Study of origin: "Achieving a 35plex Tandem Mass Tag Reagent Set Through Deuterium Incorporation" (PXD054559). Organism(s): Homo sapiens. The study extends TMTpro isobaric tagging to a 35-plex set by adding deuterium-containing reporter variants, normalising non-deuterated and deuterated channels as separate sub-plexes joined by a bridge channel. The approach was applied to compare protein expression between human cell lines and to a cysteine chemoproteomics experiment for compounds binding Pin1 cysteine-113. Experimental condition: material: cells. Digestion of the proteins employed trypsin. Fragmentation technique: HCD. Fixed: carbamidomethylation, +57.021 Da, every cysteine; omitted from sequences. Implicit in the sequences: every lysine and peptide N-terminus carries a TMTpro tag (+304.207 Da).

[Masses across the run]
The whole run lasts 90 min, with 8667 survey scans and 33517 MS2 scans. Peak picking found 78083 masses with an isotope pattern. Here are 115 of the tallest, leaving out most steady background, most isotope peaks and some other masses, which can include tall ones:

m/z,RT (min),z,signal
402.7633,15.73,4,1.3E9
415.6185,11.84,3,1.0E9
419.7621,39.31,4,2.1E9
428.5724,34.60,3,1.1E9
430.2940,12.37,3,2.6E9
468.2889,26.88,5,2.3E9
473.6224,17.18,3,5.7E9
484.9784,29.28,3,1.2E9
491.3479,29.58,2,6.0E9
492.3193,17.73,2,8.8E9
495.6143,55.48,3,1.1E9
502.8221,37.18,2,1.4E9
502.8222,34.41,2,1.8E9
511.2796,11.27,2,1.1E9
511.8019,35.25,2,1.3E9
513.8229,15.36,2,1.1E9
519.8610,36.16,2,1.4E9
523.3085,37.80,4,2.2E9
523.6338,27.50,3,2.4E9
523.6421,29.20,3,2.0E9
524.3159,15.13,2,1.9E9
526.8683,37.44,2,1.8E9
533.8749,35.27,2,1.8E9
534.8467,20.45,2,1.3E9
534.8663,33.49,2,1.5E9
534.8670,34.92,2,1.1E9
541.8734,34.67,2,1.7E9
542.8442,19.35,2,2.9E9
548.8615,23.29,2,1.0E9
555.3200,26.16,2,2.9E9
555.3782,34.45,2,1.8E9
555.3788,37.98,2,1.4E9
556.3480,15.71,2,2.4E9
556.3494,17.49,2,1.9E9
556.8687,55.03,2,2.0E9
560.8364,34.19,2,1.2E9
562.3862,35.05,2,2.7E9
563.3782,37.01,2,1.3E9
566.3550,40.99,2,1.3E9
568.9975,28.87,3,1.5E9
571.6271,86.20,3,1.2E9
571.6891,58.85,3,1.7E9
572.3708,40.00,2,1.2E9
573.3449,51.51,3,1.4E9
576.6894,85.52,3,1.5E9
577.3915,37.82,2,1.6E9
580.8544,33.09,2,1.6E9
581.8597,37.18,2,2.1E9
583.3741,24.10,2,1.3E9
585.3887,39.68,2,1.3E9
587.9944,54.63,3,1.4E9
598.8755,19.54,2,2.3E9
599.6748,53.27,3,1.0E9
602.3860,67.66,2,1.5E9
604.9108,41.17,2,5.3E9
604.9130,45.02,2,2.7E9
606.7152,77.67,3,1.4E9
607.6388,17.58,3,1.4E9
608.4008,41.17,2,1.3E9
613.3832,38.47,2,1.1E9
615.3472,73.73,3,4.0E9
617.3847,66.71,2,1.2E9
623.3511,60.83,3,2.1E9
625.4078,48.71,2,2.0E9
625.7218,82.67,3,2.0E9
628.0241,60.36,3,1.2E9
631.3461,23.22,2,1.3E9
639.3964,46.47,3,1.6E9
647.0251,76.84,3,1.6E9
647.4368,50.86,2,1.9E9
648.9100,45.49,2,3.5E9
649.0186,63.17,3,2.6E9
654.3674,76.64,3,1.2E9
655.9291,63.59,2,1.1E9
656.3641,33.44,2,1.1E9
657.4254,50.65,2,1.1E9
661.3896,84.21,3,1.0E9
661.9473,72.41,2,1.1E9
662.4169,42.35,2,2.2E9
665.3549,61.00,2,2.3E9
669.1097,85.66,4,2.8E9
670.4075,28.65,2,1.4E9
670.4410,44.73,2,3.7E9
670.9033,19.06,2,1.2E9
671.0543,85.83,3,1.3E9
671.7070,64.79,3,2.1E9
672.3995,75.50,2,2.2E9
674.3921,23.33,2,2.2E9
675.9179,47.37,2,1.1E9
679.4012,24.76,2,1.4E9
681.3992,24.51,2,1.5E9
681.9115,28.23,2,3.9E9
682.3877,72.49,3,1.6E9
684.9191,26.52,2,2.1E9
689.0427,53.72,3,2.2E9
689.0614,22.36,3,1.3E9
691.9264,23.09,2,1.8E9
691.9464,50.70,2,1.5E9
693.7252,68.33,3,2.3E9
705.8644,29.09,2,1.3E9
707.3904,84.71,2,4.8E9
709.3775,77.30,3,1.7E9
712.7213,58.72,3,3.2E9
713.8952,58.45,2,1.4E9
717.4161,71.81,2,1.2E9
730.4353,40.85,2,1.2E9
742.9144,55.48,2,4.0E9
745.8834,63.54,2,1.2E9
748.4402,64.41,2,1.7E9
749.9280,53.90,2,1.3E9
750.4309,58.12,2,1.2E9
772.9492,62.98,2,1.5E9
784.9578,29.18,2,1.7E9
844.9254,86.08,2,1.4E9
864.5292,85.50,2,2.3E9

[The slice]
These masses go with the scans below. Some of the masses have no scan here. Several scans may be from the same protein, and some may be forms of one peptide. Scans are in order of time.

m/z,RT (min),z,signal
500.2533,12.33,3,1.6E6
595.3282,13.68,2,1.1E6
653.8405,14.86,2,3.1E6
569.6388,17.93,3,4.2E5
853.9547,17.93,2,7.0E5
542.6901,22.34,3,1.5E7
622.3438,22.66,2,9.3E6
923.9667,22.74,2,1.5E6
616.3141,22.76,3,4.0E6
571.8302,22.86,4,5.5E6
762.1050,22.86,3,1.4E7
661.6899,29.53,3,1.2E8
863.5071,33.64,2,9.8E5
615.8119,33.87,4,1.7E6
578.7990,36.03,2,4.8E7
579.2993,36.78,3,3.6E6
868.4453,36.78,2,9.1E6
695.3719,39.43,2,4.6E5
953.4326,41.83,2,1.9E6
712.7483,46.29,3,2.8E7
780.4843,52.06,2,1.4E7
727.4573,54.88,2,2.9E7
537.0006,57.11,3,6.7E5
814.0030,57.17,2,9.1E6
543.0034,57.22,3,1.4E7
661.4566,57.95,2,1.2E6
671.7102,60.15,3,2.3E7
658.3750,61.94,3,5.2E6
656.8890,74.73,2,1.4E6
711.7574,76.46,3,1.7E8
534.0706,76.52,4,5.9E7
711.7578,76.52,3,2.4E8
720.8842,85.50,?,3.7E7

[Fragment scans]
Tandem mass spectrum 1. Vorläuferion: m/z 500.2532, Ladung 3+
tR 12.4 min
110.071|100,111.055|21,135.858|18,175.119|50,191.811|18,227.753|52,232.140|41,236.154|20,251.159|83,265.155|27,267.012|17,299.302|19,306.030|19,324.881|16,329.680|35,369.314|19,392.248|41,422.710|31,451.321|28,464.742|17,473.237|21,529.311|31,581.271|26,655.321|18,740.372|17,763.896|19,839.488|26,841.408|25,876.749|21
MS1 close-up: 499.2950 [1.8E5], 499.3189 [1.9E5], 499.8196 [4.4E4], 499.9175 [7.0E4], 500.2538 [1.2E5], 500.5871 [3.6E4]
Possible peptides: no reliable match

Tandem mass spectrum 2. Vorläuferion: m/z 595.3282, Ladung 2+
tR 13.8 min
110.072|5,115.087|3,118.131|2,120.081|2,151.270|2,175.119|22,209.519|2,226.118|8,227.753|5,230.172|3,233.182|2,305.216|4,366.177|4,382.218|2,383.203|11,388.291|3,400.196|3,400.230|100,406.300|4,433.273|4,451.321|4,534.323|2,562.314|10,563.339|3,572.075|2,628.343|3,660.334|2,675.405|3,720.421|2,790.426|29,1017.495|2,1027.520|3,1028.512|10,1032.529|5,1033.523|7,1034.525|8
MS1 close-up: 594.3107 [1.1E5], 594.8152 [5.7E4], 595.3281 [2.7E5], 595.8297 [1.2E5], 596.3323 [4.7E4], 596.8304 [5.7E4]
Possible peptides:
1. QELDPQR (0.90)
Matched peaks:
y1+	175.12
int. PQ	226.12
whole tag	305.22
y3-H2O+	382.22
y3-NH3+	383.20
y3+	400.23
b1+	433.27
a2+	534.32
b2+	562.31
y5+	628.34
b3+	675.41
b4+	790.43

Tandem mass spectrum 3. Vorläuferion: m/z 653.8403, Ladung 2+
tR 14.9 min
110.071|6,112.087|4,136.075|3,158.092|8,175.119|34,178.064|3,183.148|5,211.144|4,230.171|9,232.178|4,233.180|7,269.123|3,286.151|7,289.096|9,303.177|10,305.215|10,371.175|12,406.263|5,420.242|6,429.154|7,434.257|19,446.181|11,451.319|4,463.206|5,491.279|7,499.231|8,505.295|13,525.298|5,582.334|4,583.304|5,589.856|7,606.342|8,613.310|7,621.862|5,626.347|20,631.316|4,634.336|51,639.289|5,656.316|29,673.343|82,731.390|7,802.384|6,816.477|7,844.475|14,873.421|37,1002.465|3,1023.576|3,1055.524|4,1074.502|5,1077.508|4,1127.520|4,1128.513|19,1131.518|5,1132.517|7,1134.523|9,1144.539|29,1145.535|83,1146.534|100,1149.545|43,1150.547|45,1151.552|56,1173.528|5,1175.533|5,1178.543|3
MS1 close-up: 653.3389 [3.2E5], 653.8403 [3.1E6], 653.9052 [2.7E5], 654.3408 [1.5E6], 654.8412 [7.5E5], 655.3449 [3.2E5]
Possible peptides:
1. EAEPLCQR (0.99)
Matched peaks:
immonium R-NH3	112.09
y1-NH3+	158.09
y1+	175.12
y2-NH3+	286.15
y2+	303.18
whole tag	305.22
int. PLC	371.18
a1+	406.26
b1+	434.26
y3-NH3+	446.18
y3+	463.21
int. PLCQ	499.23
b2+	505.30
a3+	606.34
b3+	634.34
y5-NH3+	656.32
y5+	673.34
b4+	731.39
y6+	802.38
a5+	816.48
b5+	844.48
y7+	873.42

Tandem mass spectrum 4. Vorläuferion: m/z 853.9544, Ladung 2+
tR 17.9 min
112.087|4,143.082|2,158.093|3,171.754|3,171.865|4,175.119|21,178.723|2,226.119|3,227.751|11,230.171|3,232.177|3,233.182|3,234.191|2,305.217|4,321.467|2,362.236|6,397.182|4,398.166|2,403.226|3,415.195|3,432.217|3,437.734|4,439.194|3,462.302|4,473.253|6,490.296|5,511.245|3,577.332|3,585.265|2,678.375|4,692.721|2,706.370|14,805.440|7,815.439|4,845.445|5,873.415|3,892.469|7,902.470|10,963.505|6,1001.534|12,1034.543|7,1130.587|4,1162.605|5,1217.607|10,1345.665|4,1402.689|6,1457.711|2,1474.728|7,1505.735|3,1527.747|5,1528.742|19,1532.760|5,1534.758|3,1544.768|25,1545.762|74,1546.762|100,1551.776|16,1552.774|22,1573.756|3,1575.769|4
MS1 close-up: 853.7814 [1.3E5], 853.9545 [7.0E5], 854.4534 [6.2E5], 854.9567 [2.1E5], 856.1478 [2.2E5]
Possible peptides:
1. GQSEVSAAQLQER (0.99)
Matched peaks:
immonium R-NH3	112.09
y1-NH3+	158.09
y1+	175.12
whole tag	305.22
b1+	362.24
y3-NH3+	415.20
y3+	432.22
a2+	462.30
b2+	490.30
b3+	577.33
a4+	678.38
b4+	706.37
b5+	805.44
y7+	815.44
parent-NH3++	845.45
b6+	892.47
y8+	902.47
b7+	963.51
y9+	1001.53
b8+	1034.54
y10+	1130.59
b9+	1162.61
y11+	1217.61
y12+	1345.67

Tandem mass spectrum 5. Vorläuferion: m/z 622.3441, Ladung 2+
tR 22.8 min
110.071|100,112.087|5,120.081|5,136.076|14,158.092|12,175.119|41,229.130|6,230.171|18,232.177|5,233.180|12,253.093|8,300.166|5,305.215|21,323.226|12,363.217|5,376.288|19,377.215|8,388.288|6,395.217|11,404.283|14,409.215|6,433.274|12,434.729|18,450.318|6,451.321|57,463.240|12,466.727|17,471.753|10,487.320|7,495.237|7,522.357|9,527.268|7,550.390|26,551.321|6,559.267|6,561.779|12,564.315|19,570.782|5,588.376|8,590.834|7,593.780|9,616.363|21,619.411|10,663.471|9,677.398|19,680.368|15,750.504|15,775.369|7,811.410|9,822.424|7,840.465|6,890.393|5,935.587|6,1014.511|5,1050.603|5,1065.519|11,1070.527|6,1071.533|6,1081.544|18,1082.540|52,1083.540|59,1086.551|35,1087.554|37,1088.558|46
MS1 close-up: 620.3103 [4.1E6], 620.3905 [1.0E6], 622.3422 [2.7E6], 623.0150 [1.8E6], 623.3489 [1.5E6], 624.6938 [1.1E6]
Possible peptides:
1. QMIYSAAR (0.99)
Matched peaks:
immonium R-NH3	112.09
immonium Y	136.08
y1-NH3+	158.09
y1+	175.12
y2-NH3+	229.13
y3-NH3+	300.17
whole tag	305.22
b1+	433.27
b2+	564.32
b3+	677.40
y6+	680.37
y7+	811.41
b4+	840.47

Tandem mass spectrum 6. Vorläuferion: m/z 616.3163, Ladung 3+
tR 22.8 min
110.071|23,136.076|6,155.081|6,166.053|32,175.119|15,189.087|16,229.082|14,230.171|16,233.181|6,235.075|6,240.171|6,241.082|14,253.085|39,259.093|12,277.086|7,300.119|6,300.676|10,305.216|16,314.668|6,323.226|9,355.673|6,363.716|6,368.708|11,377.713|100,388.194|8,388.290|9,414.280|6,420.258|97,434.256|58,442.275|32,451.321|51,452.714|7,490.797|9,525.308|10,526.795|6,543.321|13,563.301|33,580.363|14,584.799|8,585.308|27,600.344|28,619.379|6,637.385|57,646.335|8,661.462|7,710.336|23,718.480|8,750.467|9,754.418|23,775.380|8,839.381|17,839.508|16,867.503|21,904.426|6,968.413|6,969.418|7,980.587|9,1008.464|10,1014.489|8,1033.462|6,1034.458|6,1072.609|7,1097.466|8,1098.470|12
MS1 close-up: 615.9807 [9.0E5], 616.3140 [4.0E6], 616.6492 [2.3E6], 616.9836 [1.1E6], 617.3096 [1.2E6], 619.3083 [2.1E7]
Possible peptides:
1. EEM[Oxidation]EEELGEK (0.99)
Matched peaks:
whole tag	305.22
b1+	434.26
y1+	451.32
b2+	563.30
y2+	580.36
y3-H2O+	619.38
y3+	637.39
b3-CH4SO+	646.34
b3+	710.34
y4+	750.47
b4-CH4SO+	775.38
b4+	839.38
b5-CH4SO+	904.43
b5+	968.41
b5+ isotope	969.42
b6-CH4SO+	1033.46
b6-CH4SO+ isotope	1034.46
b6+	1097.47

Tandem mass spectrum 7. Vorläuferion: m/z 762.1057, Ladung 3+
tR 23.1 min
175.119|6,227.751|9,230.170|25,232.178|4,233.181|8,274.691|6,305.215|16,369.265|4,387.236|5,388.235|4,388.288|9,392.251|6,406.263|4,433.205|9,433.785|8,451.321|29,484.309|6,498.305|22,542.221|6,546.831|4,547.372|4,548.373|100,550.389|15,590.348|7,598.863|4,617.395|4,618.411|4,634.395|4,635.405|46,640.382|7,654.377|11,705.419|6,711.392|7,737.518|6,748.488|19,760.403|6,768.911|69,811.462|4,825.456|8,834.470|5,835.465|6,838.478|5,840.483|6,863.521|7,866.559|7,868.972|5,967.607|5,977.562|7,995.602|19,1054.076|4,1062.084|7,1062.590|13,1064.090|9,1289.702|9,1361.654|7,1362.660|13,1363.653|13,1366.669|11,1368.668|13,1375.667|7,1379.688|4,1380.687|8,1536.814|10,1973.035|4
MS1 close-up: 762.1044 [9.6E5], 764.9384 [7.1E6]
Possible peptides:
1. KEEPSQNDISPK (0.99)
Matched peaks:
y2++	274.69
whole tag	305.22
b1++	369.27
b2++	433.79
y1+	451.32
b3++	498.31
int. PSQND	542.22
b4++	546.83
y2+	548.37
b5++	590.35
y3-H2O+	617.40
y3+	635.41
b6++	654.38
b7++	711.39
b1+	737.52
y4+	748.49
b8-NH3++	760.40
b8++	768.91
b9++	825.46
y5+	863.52
b2+	866.56
b10++	868.97
a3+	967.61
y6+	977.56
b3+	995.60
y9+	1289.70
b8+	1536.81

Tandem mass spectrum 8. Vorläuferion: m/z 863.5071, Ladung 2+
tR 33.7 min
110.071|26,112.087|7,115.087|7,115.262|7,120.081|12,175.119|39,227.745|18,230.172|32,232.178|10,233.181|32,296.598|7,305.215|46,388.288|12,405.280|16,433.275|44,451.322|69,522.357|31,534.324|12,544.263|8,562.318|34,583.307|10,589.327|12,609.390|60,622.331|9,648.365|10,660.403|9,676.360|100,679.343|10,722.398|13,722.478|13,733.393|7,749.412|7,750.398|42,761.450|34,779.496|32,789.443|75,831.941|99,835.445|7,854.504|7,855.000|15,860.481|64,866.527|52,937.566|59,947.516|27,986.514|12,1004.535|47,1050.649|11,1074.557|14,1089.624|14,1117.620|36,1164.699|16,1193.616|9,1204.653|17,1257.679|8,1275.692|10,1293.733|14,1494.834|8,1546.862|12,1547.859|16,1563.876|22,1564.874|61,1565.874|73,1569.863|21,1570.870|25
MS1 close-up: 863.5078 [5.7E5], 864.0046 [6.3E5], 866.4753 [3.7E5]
Possible peptides:
1. QENIASGISAK (0.99)
Matched peaks:
whole tag	305.22
a1+	405.28
b1+	433.28
y1+	451.32
y2+	522.36
a2+	534.32
b2+	562.32
y3+	609.39
a3+	648.37
b3+	676.36
y4+	722.48
a4+	761.45
y5+	779.50
b4+	789.44
parent-H2O++	854.50
parent-NH3++	855.00
b5+	860.48
y6+	866.53
y7+	937.57
b6+	947.52
b7+	1004.54
y8+	1050.65
a8+	1089.62
b8+	1117.62
y9+	1164.70
b9+	1204.65
b10-H2O+	1257.68
b10+	1275.69
y10+	1293.73

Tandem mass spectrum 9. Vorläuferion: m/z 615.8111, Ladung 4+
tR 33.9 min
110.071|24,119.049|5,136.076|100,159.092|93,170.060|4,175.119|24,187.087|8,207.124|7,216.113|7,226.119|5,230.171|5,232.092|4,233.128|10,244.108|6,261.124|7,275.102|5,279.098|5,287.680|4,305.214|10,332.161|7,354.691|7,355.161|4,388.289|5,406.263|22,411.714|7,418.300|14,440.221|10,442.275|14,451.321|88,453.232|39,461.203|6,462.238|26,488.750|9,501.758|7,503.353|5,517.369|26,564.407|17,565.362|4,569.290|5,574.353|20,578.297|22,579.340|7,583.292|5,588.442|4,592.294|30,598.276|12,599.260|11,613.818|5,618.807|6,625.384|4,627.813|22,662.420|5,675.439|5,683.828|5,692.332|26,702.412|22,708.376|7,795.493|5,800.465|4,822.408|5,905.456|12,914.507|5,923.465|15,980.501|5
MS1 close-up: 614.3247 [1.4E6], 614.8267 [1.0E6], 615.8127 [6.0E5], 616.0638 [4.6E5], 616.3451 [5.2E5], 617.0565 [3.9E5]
Possible peptides:
1. HHEGGTPYAEYGGWYK (0.99)
Matched peaks:
immonium H	110.07
immonium Y	136.08
immonium W	159.09
int. GW-CO	216.11
int. PY-CO	233.13
int. GW	244.11
int. PY	261.12
whole tag	305.21
int. PYA	332.16
b3++	354.69
b5++	411.71
b1+	442.28
y1+	451.32
b6-H2O++	453.23
int. PYAE	461.20
b6++	462.24
b7-H2O++	501.76
b8-H2O++	583.29
b8++	592.29
b9-H2O++	618.81
b9++	627.81
b10++	692.33
b3+	708.38
y3+	800.47
b6-H2O+	905.46
y5+	914.51
b6+	923.47

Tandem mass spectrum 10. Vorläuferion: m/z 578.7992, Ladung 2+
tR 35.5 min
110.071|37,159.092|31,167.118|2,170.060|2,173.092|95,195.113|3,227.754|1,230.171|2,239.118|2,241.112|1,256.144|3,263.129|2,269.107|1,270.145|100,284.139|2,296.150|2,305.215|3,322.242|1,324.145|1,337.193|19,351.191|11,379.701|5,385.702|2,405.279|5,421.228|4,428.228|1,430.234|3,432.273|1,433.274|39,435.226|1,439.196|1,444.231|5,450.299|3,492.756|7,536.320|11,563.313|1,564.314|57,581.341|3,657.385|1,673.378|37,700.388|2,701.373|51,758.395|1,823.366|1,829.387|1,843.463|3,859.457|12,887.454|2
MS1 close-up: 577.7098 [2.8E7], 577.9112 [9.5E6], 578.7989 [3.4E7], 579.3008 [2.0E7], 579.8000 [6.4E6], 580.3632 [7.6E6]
Possible peptides:
1. QMHWPPG (0.80)
Matched peaks:
immonium H	110.07
immonium W	159.09
int. PP-CO	167.12
y2+	173.09
int. PP	195.11
int. MH-CO	241.11
int. WP-CO	256.14
int. MH	269.11
y3+	270.15
int. WP	284.14
int. HW-CO	296.15
whole tag	305.22
int. HW	324.15
a1+	405.28
b1+	433.27
b4-H2O++	435.23
b4++	444.23
b5++	492.76
a2+	536.32
b2+	564.31
a3+	673.38
b3+	701.37
a4+	859.46
b4+	887.45

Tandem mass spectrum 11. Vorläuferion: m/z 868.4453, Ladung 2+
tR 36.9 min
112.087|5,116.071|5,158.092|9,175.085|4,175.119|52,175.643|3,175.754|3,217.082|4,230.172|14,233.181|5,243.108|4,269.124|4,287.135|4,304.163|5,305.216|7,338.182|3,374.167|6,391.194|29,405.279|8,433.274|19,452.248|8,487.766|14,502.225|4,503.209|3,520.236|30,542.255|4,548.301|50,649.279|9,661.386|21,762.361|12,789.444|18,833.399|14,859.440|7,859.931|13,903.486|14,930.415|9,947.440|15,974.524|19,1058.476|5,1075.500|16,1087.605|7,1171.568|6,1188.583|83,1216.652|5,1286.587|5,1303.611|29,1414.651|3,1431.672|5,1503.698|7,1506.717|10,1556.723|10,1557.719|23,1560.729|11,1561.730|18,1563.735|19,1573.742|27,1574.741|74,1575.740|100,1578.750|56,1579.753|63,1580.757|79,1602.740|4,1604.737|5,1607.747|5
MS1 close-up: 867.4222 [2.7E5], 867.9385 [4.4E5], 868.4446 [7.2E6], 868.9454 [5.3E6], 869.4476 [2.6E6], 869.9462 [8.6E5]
Possible peptides:
1. QDLQNALEESER (0.99)
Matched peaks:
immonium R-NH3	112.09
y1-NH3+	158.09
y1+	175.12
int. ES	217.08
int. QN	243.11
y2-NH3+	287.14
y2+	304.16
whole tag	305.22
y3-NH3+	374.17
y3+	391.19
a1+	405.28
b1+	433.27
y4-H2O+	502.23
y4-NH3+	503.21
y4+	520.24
b2+	548.30
y5+	649.28
b3+	661.39
y6+	762.36
b4+	789.44
y7+	833.40
parent-H2O++	859.44
parent-NH3++	859.93
b5+	903.49
y8-NH3+	930.42
y8+	947.44
b6+	974.52
y9-NH3+	1058.48
y9+	1075.50
b7+	1087.61
y10-NH3+	1171.57
y10+	1188.58
b8+	1216.65
y11-NH3+	1286.59
y11+	1303.61

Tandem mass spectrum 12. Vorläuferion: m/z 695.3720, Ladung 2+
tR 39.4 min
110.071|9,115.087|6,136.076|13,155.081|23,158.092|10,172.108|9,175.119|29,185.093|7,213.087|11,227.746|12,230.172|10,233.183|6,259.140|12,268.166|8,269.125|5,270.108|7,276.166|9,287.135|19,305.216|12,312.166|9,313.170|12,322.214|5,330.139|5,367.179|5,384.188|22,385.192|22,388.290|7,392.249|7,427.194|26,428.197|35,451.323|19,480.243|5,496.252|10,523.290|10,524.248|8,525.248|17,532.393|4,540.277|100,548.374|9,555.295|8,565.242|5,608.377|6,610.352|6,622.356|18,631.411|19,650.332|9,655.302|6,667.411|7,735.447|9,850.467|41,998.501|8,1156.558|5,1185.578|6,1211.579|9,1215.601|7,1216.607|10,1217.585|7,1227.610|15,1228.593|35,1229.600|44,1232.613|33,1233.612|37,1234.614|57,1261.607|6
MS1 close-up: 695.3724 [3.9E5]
Possible peptides:
1. SMVLDYTTR (0.99)
Matched peaks:
immonium Y	136.08
y1-NH3+	158.09
y1+	175.12
y2-NH3+	259.14
y2+	276.17
whole tag	305.22
b1+	392.25
b2+	523.29
y4+	540.28
b3+	622.36
y5+	655.30
b4+	735.45
b5+	850.47
y8+	998.50

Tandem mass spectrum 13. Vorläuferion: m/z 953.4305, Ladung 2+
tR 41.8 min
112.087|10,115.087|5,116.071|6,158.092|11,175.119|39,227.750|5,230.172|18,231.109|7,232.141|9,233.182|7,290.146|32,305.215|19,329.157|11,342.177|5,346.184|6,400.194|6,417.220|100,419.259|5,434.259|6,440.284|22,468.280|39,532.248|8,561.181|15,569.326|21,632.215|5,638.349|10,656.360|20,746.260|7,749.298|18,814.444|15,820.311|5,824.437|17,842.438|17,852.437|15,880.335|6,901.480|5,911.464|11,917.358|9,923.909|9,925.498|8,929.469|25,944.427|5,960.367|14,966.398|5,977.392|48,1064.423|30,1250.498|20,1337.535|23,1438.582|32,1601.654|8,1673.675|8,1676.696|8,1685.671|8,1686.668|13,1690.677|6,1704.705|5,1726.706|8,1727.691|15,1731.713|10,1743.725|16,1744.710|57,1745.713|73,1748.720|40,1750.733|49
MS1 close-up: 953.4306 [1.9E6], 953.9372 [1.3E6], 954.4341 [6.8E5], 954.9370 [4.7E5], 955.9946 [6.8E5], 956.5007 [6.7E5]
Possible peptides:
1. YTSWSPMGCDANGR (0.99)
Matched peaks:
immonium R-NH3	112.09
y1-NH3+	158.09
y1+	175.12
y2+	232.14
whole tag	305.22
y3-NH3+	329.16
y3+	346.18
y4-NH3+	400.19
y4+	417.22
a1+	440.28
b1+	468.28
y5+	532.25
int. PMGCD	561.18
b2+	569.33
int. PMGCDA	632.22
b3-H2O+	638.35
b3+	656.36
y7+	749.30
a4+	814.44
b4+	842.44
y8+	880.34
b5-H2O+	911.46
b5+	929.47
parent-H2O++	944.43
y9-NH3+	960.37
y9+	977.39
y10+	1064.42
y11+	1250.50
y12+	1337.54
y13+	1438.58

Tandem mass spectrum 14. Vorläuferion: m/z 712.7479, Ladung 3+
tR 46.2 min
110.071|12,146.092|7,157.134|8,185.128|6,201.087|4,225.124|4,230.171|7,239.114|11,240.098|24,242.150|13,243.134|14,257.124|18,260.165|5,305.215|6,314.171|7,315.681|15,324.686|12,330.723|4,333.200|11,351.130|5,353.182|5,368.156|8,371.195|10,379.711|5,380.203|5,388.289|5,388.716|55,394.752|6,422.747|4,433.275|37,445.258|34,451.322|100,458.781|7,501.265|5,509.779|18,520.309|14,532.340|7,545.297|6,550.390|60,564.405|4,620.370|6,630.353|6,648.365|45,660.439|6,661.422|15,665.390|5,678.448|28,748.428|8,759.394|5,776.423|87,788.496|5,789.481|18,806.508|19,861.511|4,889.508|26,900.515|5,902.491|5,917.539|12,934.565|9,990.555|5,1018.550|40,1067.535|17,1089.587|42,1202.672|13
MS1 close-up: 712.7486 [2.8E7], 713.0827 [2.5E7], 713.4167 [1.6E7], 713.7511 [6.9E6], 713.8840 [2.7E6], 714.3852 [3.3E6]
Possible peptides:
1. QSQQLEALQQQVK (0.99)
Matched peaks:
int. AL-CO	157.13
int. AL	185.13
int. EA	201.09
int. LE-H2O	225.12
int. QL	242.15
int. LE	243.13
int. QQ	257.12
whole tag	305.22
int. LEA	314.17
int. QLE-H2O	353.18
int. QLE	371.20
b1+	433.28
y1+	451.32
b2+	520.31
y2+	550.39
a3+	620.37
b3-H2O+	630.35
b3+	648.37
y3-H2O+	660.44
y3-NH3+	661.42
y3+	678.45
a4+	748.43
b4-NH3+	759.39
b4+	776.42
y4-H2O+	788.50
y4-NH3+	789.48
y4+	806.51
a5+	861.51
b5+	889.51
y5-NH3+	917.54
y5+	934.57
a6+	990.56
b6+	1018.55
b7+	1089.59
b8+	1202.67

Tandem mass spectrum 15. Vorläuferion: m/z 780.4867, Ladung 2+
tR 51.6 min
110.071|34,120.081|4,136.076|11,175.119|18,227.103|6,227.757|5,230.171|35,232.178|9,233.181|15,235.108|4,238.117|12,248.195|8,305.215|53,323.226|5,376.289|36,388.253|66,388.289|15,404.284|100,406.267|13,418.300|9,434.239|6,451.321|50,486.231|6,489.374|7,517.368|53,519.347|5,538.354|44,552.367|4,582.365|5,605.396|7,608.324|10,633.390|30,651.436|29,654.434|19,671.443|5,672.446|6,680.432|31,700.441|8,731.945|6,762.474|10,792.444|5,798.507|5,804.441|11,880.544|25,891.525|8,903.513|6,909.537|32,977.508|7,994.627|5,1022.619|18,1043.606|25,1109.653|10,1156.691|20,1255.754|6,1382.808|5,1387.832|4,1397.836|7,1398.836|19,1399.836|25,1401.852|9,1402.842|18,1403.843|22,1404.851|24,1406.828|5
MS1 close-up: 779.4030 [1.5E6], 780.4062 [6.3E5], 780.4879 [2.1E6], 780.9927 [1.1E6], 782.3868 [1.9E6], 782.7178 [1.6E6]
Possible peptides:
1. VIYTQLSK (0.99)
Matched peaks:
immonium Y	136.08
whole tag	305.22
a1+	376.29
b1+	404.28
y1+	451.32
a2+	489.37
b2+	517.37
y2+	538.35
y3+	651.44
b3+	680.43
y4-NH3+	762.47
y5+	880.54
b5-H2O+	891.53
b5+	909.54
a6+	994.63
b6+	1022.62
y6+	1043.61
b7+	1109.65
y7+	1156.69

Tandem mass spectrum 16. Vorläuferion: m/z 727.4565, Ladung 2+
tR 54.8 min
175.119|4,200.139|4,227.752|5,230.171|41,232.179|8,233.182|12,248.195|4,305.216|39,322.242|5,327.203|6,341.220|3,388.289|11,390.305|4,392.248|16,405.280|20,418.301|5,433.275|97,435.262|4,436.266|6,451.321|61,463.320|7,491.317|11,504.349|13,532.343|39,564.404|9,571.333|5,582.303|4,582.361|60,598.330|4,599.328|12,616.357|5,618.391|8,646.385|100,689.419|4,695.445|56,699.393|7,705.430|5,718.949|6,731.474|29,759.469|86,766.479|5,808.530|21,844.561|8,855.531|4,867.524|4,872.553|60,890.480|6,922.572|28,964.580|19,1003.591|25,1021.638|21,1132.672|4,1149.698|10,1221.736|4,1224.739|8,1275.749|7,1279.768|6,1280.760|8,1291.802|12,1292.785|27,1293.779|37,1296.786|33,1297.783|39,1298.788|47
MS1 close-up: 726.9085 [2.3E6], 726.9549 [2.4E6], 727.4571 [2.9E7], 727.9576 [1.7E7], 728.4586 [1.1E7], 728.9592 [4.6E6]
Possible peptides:
1. QVNILMK (0.99)
Matched peaks:
whole tag	305.22
int. VNI	327.20
int. NIL	341.22
a1+	405.28
b1+	433.28
y1+	451.32
a2+	504.35
b2+	532.34
y2+	582.36
a3+	618.39
b3+	646.39
y3+	695.45
parent-NH3++	718.95
a4+	731.47
b4+	759.47
y4+	808.53
a5+	844.56
b5-NH3+	855.53
b5+	872.55
y5+	922.57
b6+	1003.59
y6+	1021.64

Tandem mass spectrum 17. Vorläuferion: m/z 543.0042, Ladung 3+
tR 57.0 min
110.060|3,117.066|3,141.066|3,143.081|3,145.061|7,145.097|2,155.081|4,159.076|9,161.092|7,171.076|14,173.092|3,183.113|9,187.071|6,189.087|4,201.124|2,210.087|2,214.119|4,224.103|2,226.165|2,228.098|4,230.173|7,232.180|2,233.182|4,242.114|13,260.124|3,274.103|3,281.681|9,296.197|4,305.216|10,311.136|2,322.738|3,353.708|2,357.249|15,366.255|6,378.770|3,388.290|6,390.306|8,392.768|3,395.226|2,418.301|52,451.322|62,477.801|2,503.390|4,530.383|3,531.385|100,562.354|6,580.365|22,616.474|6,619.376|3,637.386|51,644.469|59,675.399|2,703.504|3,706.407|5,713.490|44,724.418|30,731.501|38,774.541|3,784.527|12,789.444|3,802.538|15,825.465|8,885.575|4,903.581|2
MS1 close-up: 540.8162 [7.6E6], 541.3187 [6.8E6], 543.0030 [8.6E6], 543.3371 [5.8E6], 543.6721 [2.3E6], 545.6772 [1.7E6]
Possible peptides:
1. LLLSATSGEK (0.99)
Matched peaks:
int. SG-CO	117.07
int. SA-H2O	141.07
int. SG	145.06
int. AT-CO	145.10
int. AT-H2O	155.08
int. SA	159.08
int. TS-CO	161.09
int. TS-H2O	171.08
int. AT	173.09
int. LS-H2O	183.11
int. GE	187.07
int. TS	189.09
int. LS	201.12
y1++	226.17
int. SAT-H2O	242.11
int. SAT	260.12
int. SGE	274.10
y2-H2O++	281.68
whole tag	305.22
y4-H2O++	353.71
a1+	390.31
b1+	418.30
y1+	451.32
a2+	503.39
b2+	531.39
y2-H2O+	562.35
y2+	580.37
a3+	616.47
y3-H2O+	619.38
y3+	637.39
b3+	644.47
a4+	703.50
y4-H2O+	706.41
b4-H2O+	713.49
y4+	724.42
b4+	731.50
a5+	774.54
b5-H2O+	784.53
b5+	802.54
y5+	825.47
b6-H2O+	885.58
b6+	903.58

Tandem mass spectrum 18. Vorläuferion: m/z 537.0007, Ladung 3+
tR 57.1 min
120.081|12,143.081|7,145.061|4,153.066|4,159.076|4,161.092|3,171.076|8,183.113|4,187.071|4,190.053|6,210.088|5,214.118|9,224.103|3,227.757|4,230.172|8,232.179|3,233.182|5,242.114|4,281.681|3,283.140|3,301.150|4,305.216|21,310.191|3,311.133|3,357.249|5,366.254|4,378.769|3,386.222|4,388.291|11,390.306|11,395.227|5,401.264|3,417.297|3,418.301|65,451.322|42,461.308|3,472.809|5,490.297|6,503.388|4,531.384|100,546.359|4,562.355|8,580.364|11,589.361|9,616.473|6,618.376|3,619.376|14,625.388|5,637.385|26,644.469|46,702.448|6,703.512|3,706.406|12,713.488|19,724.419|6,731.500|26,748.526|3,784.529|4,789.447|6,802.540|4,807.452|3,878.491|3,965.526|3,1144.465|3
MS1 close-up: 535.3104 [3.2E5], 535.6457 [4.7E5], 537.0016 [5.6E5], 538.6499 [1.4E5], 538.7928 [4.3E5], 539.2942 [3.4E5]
Possible peptides: unidentified

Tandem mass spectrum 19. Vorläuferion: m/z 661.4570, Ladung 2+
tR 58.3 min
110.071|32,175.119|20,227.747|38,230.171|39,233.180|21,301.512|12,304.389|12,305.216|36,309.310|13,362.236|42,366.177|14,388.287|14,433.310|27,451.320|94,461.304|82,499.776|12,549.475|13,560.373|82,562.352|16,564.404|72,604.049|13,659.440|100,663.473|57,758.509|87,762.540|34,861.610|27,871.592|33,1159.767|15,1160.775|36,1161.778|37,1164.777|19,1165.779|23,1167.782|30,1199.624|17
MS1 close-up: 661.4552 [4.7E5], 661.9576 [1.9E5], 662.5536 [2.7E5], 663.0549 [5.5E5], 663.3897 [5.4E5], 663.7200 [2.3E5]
Possible peptides:
1. GVVVVIK (0.99)
Matched peaks:
whole tag	305.22
b1+	362.24
a2+	433.31
y1+	451.32
b2+	461.30
b3+	560.37
y2+	564.40
b4+	659.44
y3+	663.47
b5+	758.51
y4+	762.54
y5+	861.61
b6+	871.59

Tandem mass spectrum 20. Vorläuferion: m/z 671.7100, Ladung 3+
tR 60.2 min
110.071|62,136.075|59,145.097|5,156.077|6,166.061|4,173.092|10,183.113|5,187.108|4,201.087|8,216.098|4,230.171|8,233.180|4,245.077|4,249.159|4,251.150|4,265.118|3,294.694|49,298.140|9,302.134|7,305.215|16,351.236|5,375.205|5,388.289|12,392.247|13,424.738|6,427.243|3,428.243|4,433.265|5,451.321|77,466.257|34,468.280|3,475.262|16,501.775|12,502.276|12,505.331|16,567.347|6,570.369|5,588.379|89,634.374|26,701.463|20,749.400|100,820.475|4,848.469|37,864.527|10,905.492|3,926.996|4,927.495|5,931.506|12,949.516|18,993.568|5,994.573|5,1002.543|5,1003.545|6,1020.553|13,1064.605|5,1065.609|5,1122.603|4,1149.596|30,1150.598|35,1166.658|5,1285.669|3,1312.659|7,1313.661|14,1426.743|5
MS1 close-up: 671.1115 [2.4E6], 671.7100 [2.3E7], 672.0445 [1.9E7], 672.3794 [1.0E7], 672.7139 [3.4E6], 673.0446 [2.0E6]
Possible peptides:
1. SLEDVTAEYIHK (0.99)
Matched peaks:
immonium H	110.07
immonium Y	136.08
int. TA-CO	145.10
int. TA	173.09
int. AE	201.09
int. ED	245.08
int. IH	251.15
y2++	294.69
int. TAE	302.13
whole tag	305.22
y3++	351.24
b1+	392.25
y1+	451.32
b2+	505.33
y2-H2O+	570.37
y2+	588.38
b3+	634.37
y3+	701.46
b4+	749.40
a5+	820.48
b5+	848.47
y4+	864.53
b6-H2O+	931.51
b6+	949.52
y5+	993.57
y5+ isotope	994.57
b7-H2O+	1002.54
b7-H2O+ isotope	1003.55
b7+	1020.55
y6+	1064.61
y6+ isotope	1065.61
b8+	1149.60
b8+ isotope	1150.60
b9+	1312.66

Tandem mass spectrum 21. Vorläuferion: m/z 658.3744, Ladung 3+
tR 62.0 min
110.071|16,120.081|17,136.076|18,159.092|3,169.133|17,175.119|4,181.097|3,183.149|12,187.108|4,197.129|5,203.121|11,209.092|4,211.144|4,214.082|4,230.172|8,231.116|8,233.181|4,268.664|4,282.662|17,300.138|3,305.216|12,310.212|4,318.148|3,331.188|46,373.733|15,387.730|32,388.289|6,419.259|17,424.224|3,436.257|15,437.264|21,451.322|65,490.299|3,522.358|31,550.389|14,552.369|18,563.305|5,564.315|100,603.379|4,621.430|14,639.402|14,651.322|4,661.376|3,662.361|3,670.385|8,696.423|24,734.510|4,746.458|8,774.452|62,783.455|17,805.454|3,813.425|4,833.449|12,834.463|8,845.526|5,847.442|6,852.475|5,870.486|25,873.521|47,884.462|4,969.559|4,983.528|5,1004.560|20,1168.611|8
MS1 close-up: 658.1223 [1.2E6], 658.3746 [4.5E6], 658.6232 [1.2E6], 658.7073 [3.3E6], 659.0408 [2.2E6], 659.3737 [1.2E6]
Possible peptides:
1. MQPLVMVSSGSTK (0.99)
Matched peaks:
int. PL-CO	183.15
int. VS	187.11
int. VM-CO	203.12
int. PL	211.14
int. VM	231.12
int. MVS-H2O	300.14
whole tag	305.22
int. PLV	310.21
int. MVS	318.15
b1+	436.26
y1+	451.32
y2+	552.37
b2+	564.32
y3+	639.40
y4+	696.42
a4+	746.46
b4+	774.45
y5+	783.46
a5+	845.53
y6-H2O+	852.48
y6+	870.49
b5+	873.52
y7+	969.56
b6+	1004.56

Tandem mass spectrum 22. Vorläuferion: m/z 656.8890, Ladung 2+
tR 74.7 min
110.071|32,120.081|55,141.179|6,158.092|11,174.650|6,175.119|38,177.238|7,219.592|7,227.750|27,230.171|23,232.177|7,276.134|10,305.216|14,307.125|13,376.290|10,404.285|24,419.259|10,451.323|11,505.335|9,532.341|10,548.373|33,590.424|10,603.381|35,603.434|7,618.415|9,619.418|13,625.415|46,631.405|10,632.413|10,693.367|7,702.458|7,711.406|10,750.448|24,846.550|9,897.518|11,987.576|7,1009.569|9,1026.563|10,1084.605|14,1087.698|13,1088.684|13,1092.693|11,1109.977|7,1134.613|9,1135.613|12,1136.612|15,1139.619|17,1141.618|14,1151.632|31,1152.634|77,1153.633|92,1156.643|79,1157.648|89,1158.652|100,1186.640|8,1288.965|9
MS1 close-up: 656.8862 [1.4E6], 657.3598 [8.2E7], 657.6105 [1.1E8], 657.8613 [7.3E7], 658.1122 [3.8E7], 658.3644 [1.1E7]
Possible peptides:
1. NLAFFQLR (0.98)
Matched peaks:
immonium F	120.08
y1-NH3+	158.09
y1+	175.12
whole tag	305.22
b1+	419.26
b2+	532.34
b3+	603.38
y5-NH3+	693.37
b4+	750.45
b5+	897.52

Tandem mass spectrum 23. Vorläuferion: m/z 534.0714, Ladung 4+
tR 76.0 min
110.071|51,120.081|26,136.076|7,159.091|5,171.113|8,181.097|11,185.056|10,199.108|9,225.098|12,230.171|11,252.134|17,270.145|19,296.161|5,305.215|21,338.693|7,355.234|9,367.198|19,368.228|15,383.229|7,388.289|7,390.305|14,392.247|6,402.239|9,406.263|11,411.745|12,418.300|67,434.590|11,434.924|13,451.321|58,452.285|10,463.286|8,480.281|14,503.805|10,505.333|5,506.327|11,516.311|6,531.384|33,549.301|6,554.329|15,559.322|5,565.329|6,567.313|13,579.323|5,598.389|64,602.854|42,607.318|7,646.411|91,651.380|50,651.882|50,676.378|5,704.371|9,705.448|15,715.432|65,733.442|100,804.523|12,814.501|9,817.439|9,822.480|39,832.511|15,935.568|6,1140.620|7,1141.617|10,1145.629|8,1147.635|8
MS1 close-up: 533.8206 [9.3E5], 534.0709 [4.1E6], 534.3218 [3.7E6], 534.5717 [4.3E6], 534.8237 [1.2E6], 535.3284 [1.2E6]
Possible peptides:
1. LLDSVPPTAISHFK (0.99)
Matched peaks:
immonium H	110.07
immonium F	120.08
int. PT-CO	171.11
int. PT-H2O	181.10
int. PT	199.11
int. SH	225.10
int. PTA-H2O	252.13
int. PTA	270.15
int. PPT	296.16
whole tag	305.22
int. PPTA	367.20
y3++	368.23
int. PTAI	383.23
a1+	390.31
y8+++	402.24
y4++	411.75
b1+	418.30
y9+++	434.59
y9+++ isotope	434.92
y1+	451.32
int. PPTAI	480.28
y6++	503.81
b2+	531.38
y7++	554.33
int. PPTAIS	567.31
y2+	598.39
y8++	602.85
int. PTAISH	607.32
b3+	646.41
y9++	651.38
y9++ isotope	651.88
a4+	705.45
b4-H2O+	715.43
b4+	733.44
b5-H2O+	814.50
y4+	822.48
b5+	832.51
y5+	935.57

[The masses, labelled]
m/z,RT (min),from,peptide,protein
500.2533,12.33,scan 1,no label,-
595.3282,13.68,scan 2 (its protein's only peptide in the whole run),QELDPQR,BEND3 (rests on one peptide)
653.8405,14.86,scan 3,EAEPLCQR,KLC4 (or a close relative)
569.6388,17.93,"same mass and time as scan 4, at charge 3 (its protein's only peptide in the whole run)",GQSEVSAAQLQER,GAS6 (rests on one peptide)
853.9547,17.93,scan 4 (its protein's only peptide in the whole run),GQSEVSAAQLQER,GAS6 (rests on one peptide)
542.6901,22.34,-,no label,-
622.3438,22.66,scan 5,QMIYSAAR,PRRC1
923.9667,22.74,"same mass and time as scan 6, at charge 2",EEM[Oxidation]EEELGEK,CGN
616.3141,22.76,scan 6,EEM[Oxidation]EEELGEK,CGN
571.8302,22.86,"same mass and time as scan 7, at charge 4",KEEPSQNDISPK,DDX21
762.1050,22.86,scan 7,KEEPSQNDISPK,DDX21
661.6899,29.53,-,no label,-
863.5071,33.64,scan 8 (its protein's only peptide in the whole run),QENIASGISAK,NHS (rests on one peptide)
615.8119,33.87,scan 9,HHEGGTPYAEYGGWYK,KLC4
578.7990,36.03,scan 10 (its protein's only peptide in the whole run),QMHWPPG (uncertain),"HINT1, if the peptide is right (rests on one peptide)"
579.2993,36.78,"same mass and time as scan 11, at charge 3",QDLQNALEESER,RAI14
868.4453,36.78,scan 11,QDLQNALEESER,RAI14
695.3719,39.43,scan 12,SMVLDYTTR,GNE
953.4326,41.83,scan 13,YTSWSPMGCDANGR,GTF3C4
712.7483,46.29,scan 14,QSQQLEALQQQVK,RAI14
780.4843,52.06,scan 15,VIYTQLSK,IKBKB
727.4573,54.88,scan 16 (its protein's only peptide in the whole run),QVNILMK,EXOC1 (rests on one peptide)
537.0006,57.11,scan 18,no label,-
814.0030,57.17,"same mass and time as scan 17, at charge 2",LLLSATSGEK,RBM28
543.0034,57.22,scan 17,LLLSATSGEK,RBM28
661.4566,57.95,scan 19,GVVVVIK,RPL28
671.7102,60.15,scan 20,SLEDVTAEYIHK,RAI14
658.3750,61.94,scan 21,MQPLVMVSSGSTK,CGN
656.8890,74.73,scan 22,NLAFFQLR,IKBKB
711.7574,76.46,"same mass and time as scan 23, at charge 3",LLDSVPPTAISHFK,DDX21
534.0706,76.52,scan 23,LLDSVPPTAISHFK,DDX21
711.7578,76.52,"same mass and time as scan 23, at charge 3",LLDSVPPTAISHFK,DDX21
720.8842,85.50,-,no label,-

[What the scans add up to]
- Scans 3 and 9: 2 peptides of Kinesin light chain 4 (KLC4, Q9NSK0). These scans cover residues 313-320 and 439-454 of its 619 residues. 1 of the peptides could also come from a close relative.
- Scans 6 and 21: 2 peptides of Cingulin (CGN, Q9P2M7). These scans cover residues 344-356 and 597-606 of its 1203 residues.
- Scans 7 and 23: 2 peptides of Nucleolar RNA helicase 2 (DDX21, Q9NR30). These scans cover residues 80-91 and 582-595 of its 783 residues.
- Scans 11, 14 and 20: 3 peptides of Ankycorbin (RAI14, Q9P0K7). These scans cover residues 537-548, 667-678 and 914-926 of its 980 residues.
- Scans 15 and 22: 2 peptides of Inhibitor of nuclear factor kappa-B kinase subunit beta (IKBKB, O14920). These scans cover residues 420-427 and 607-614 of its 756 residues.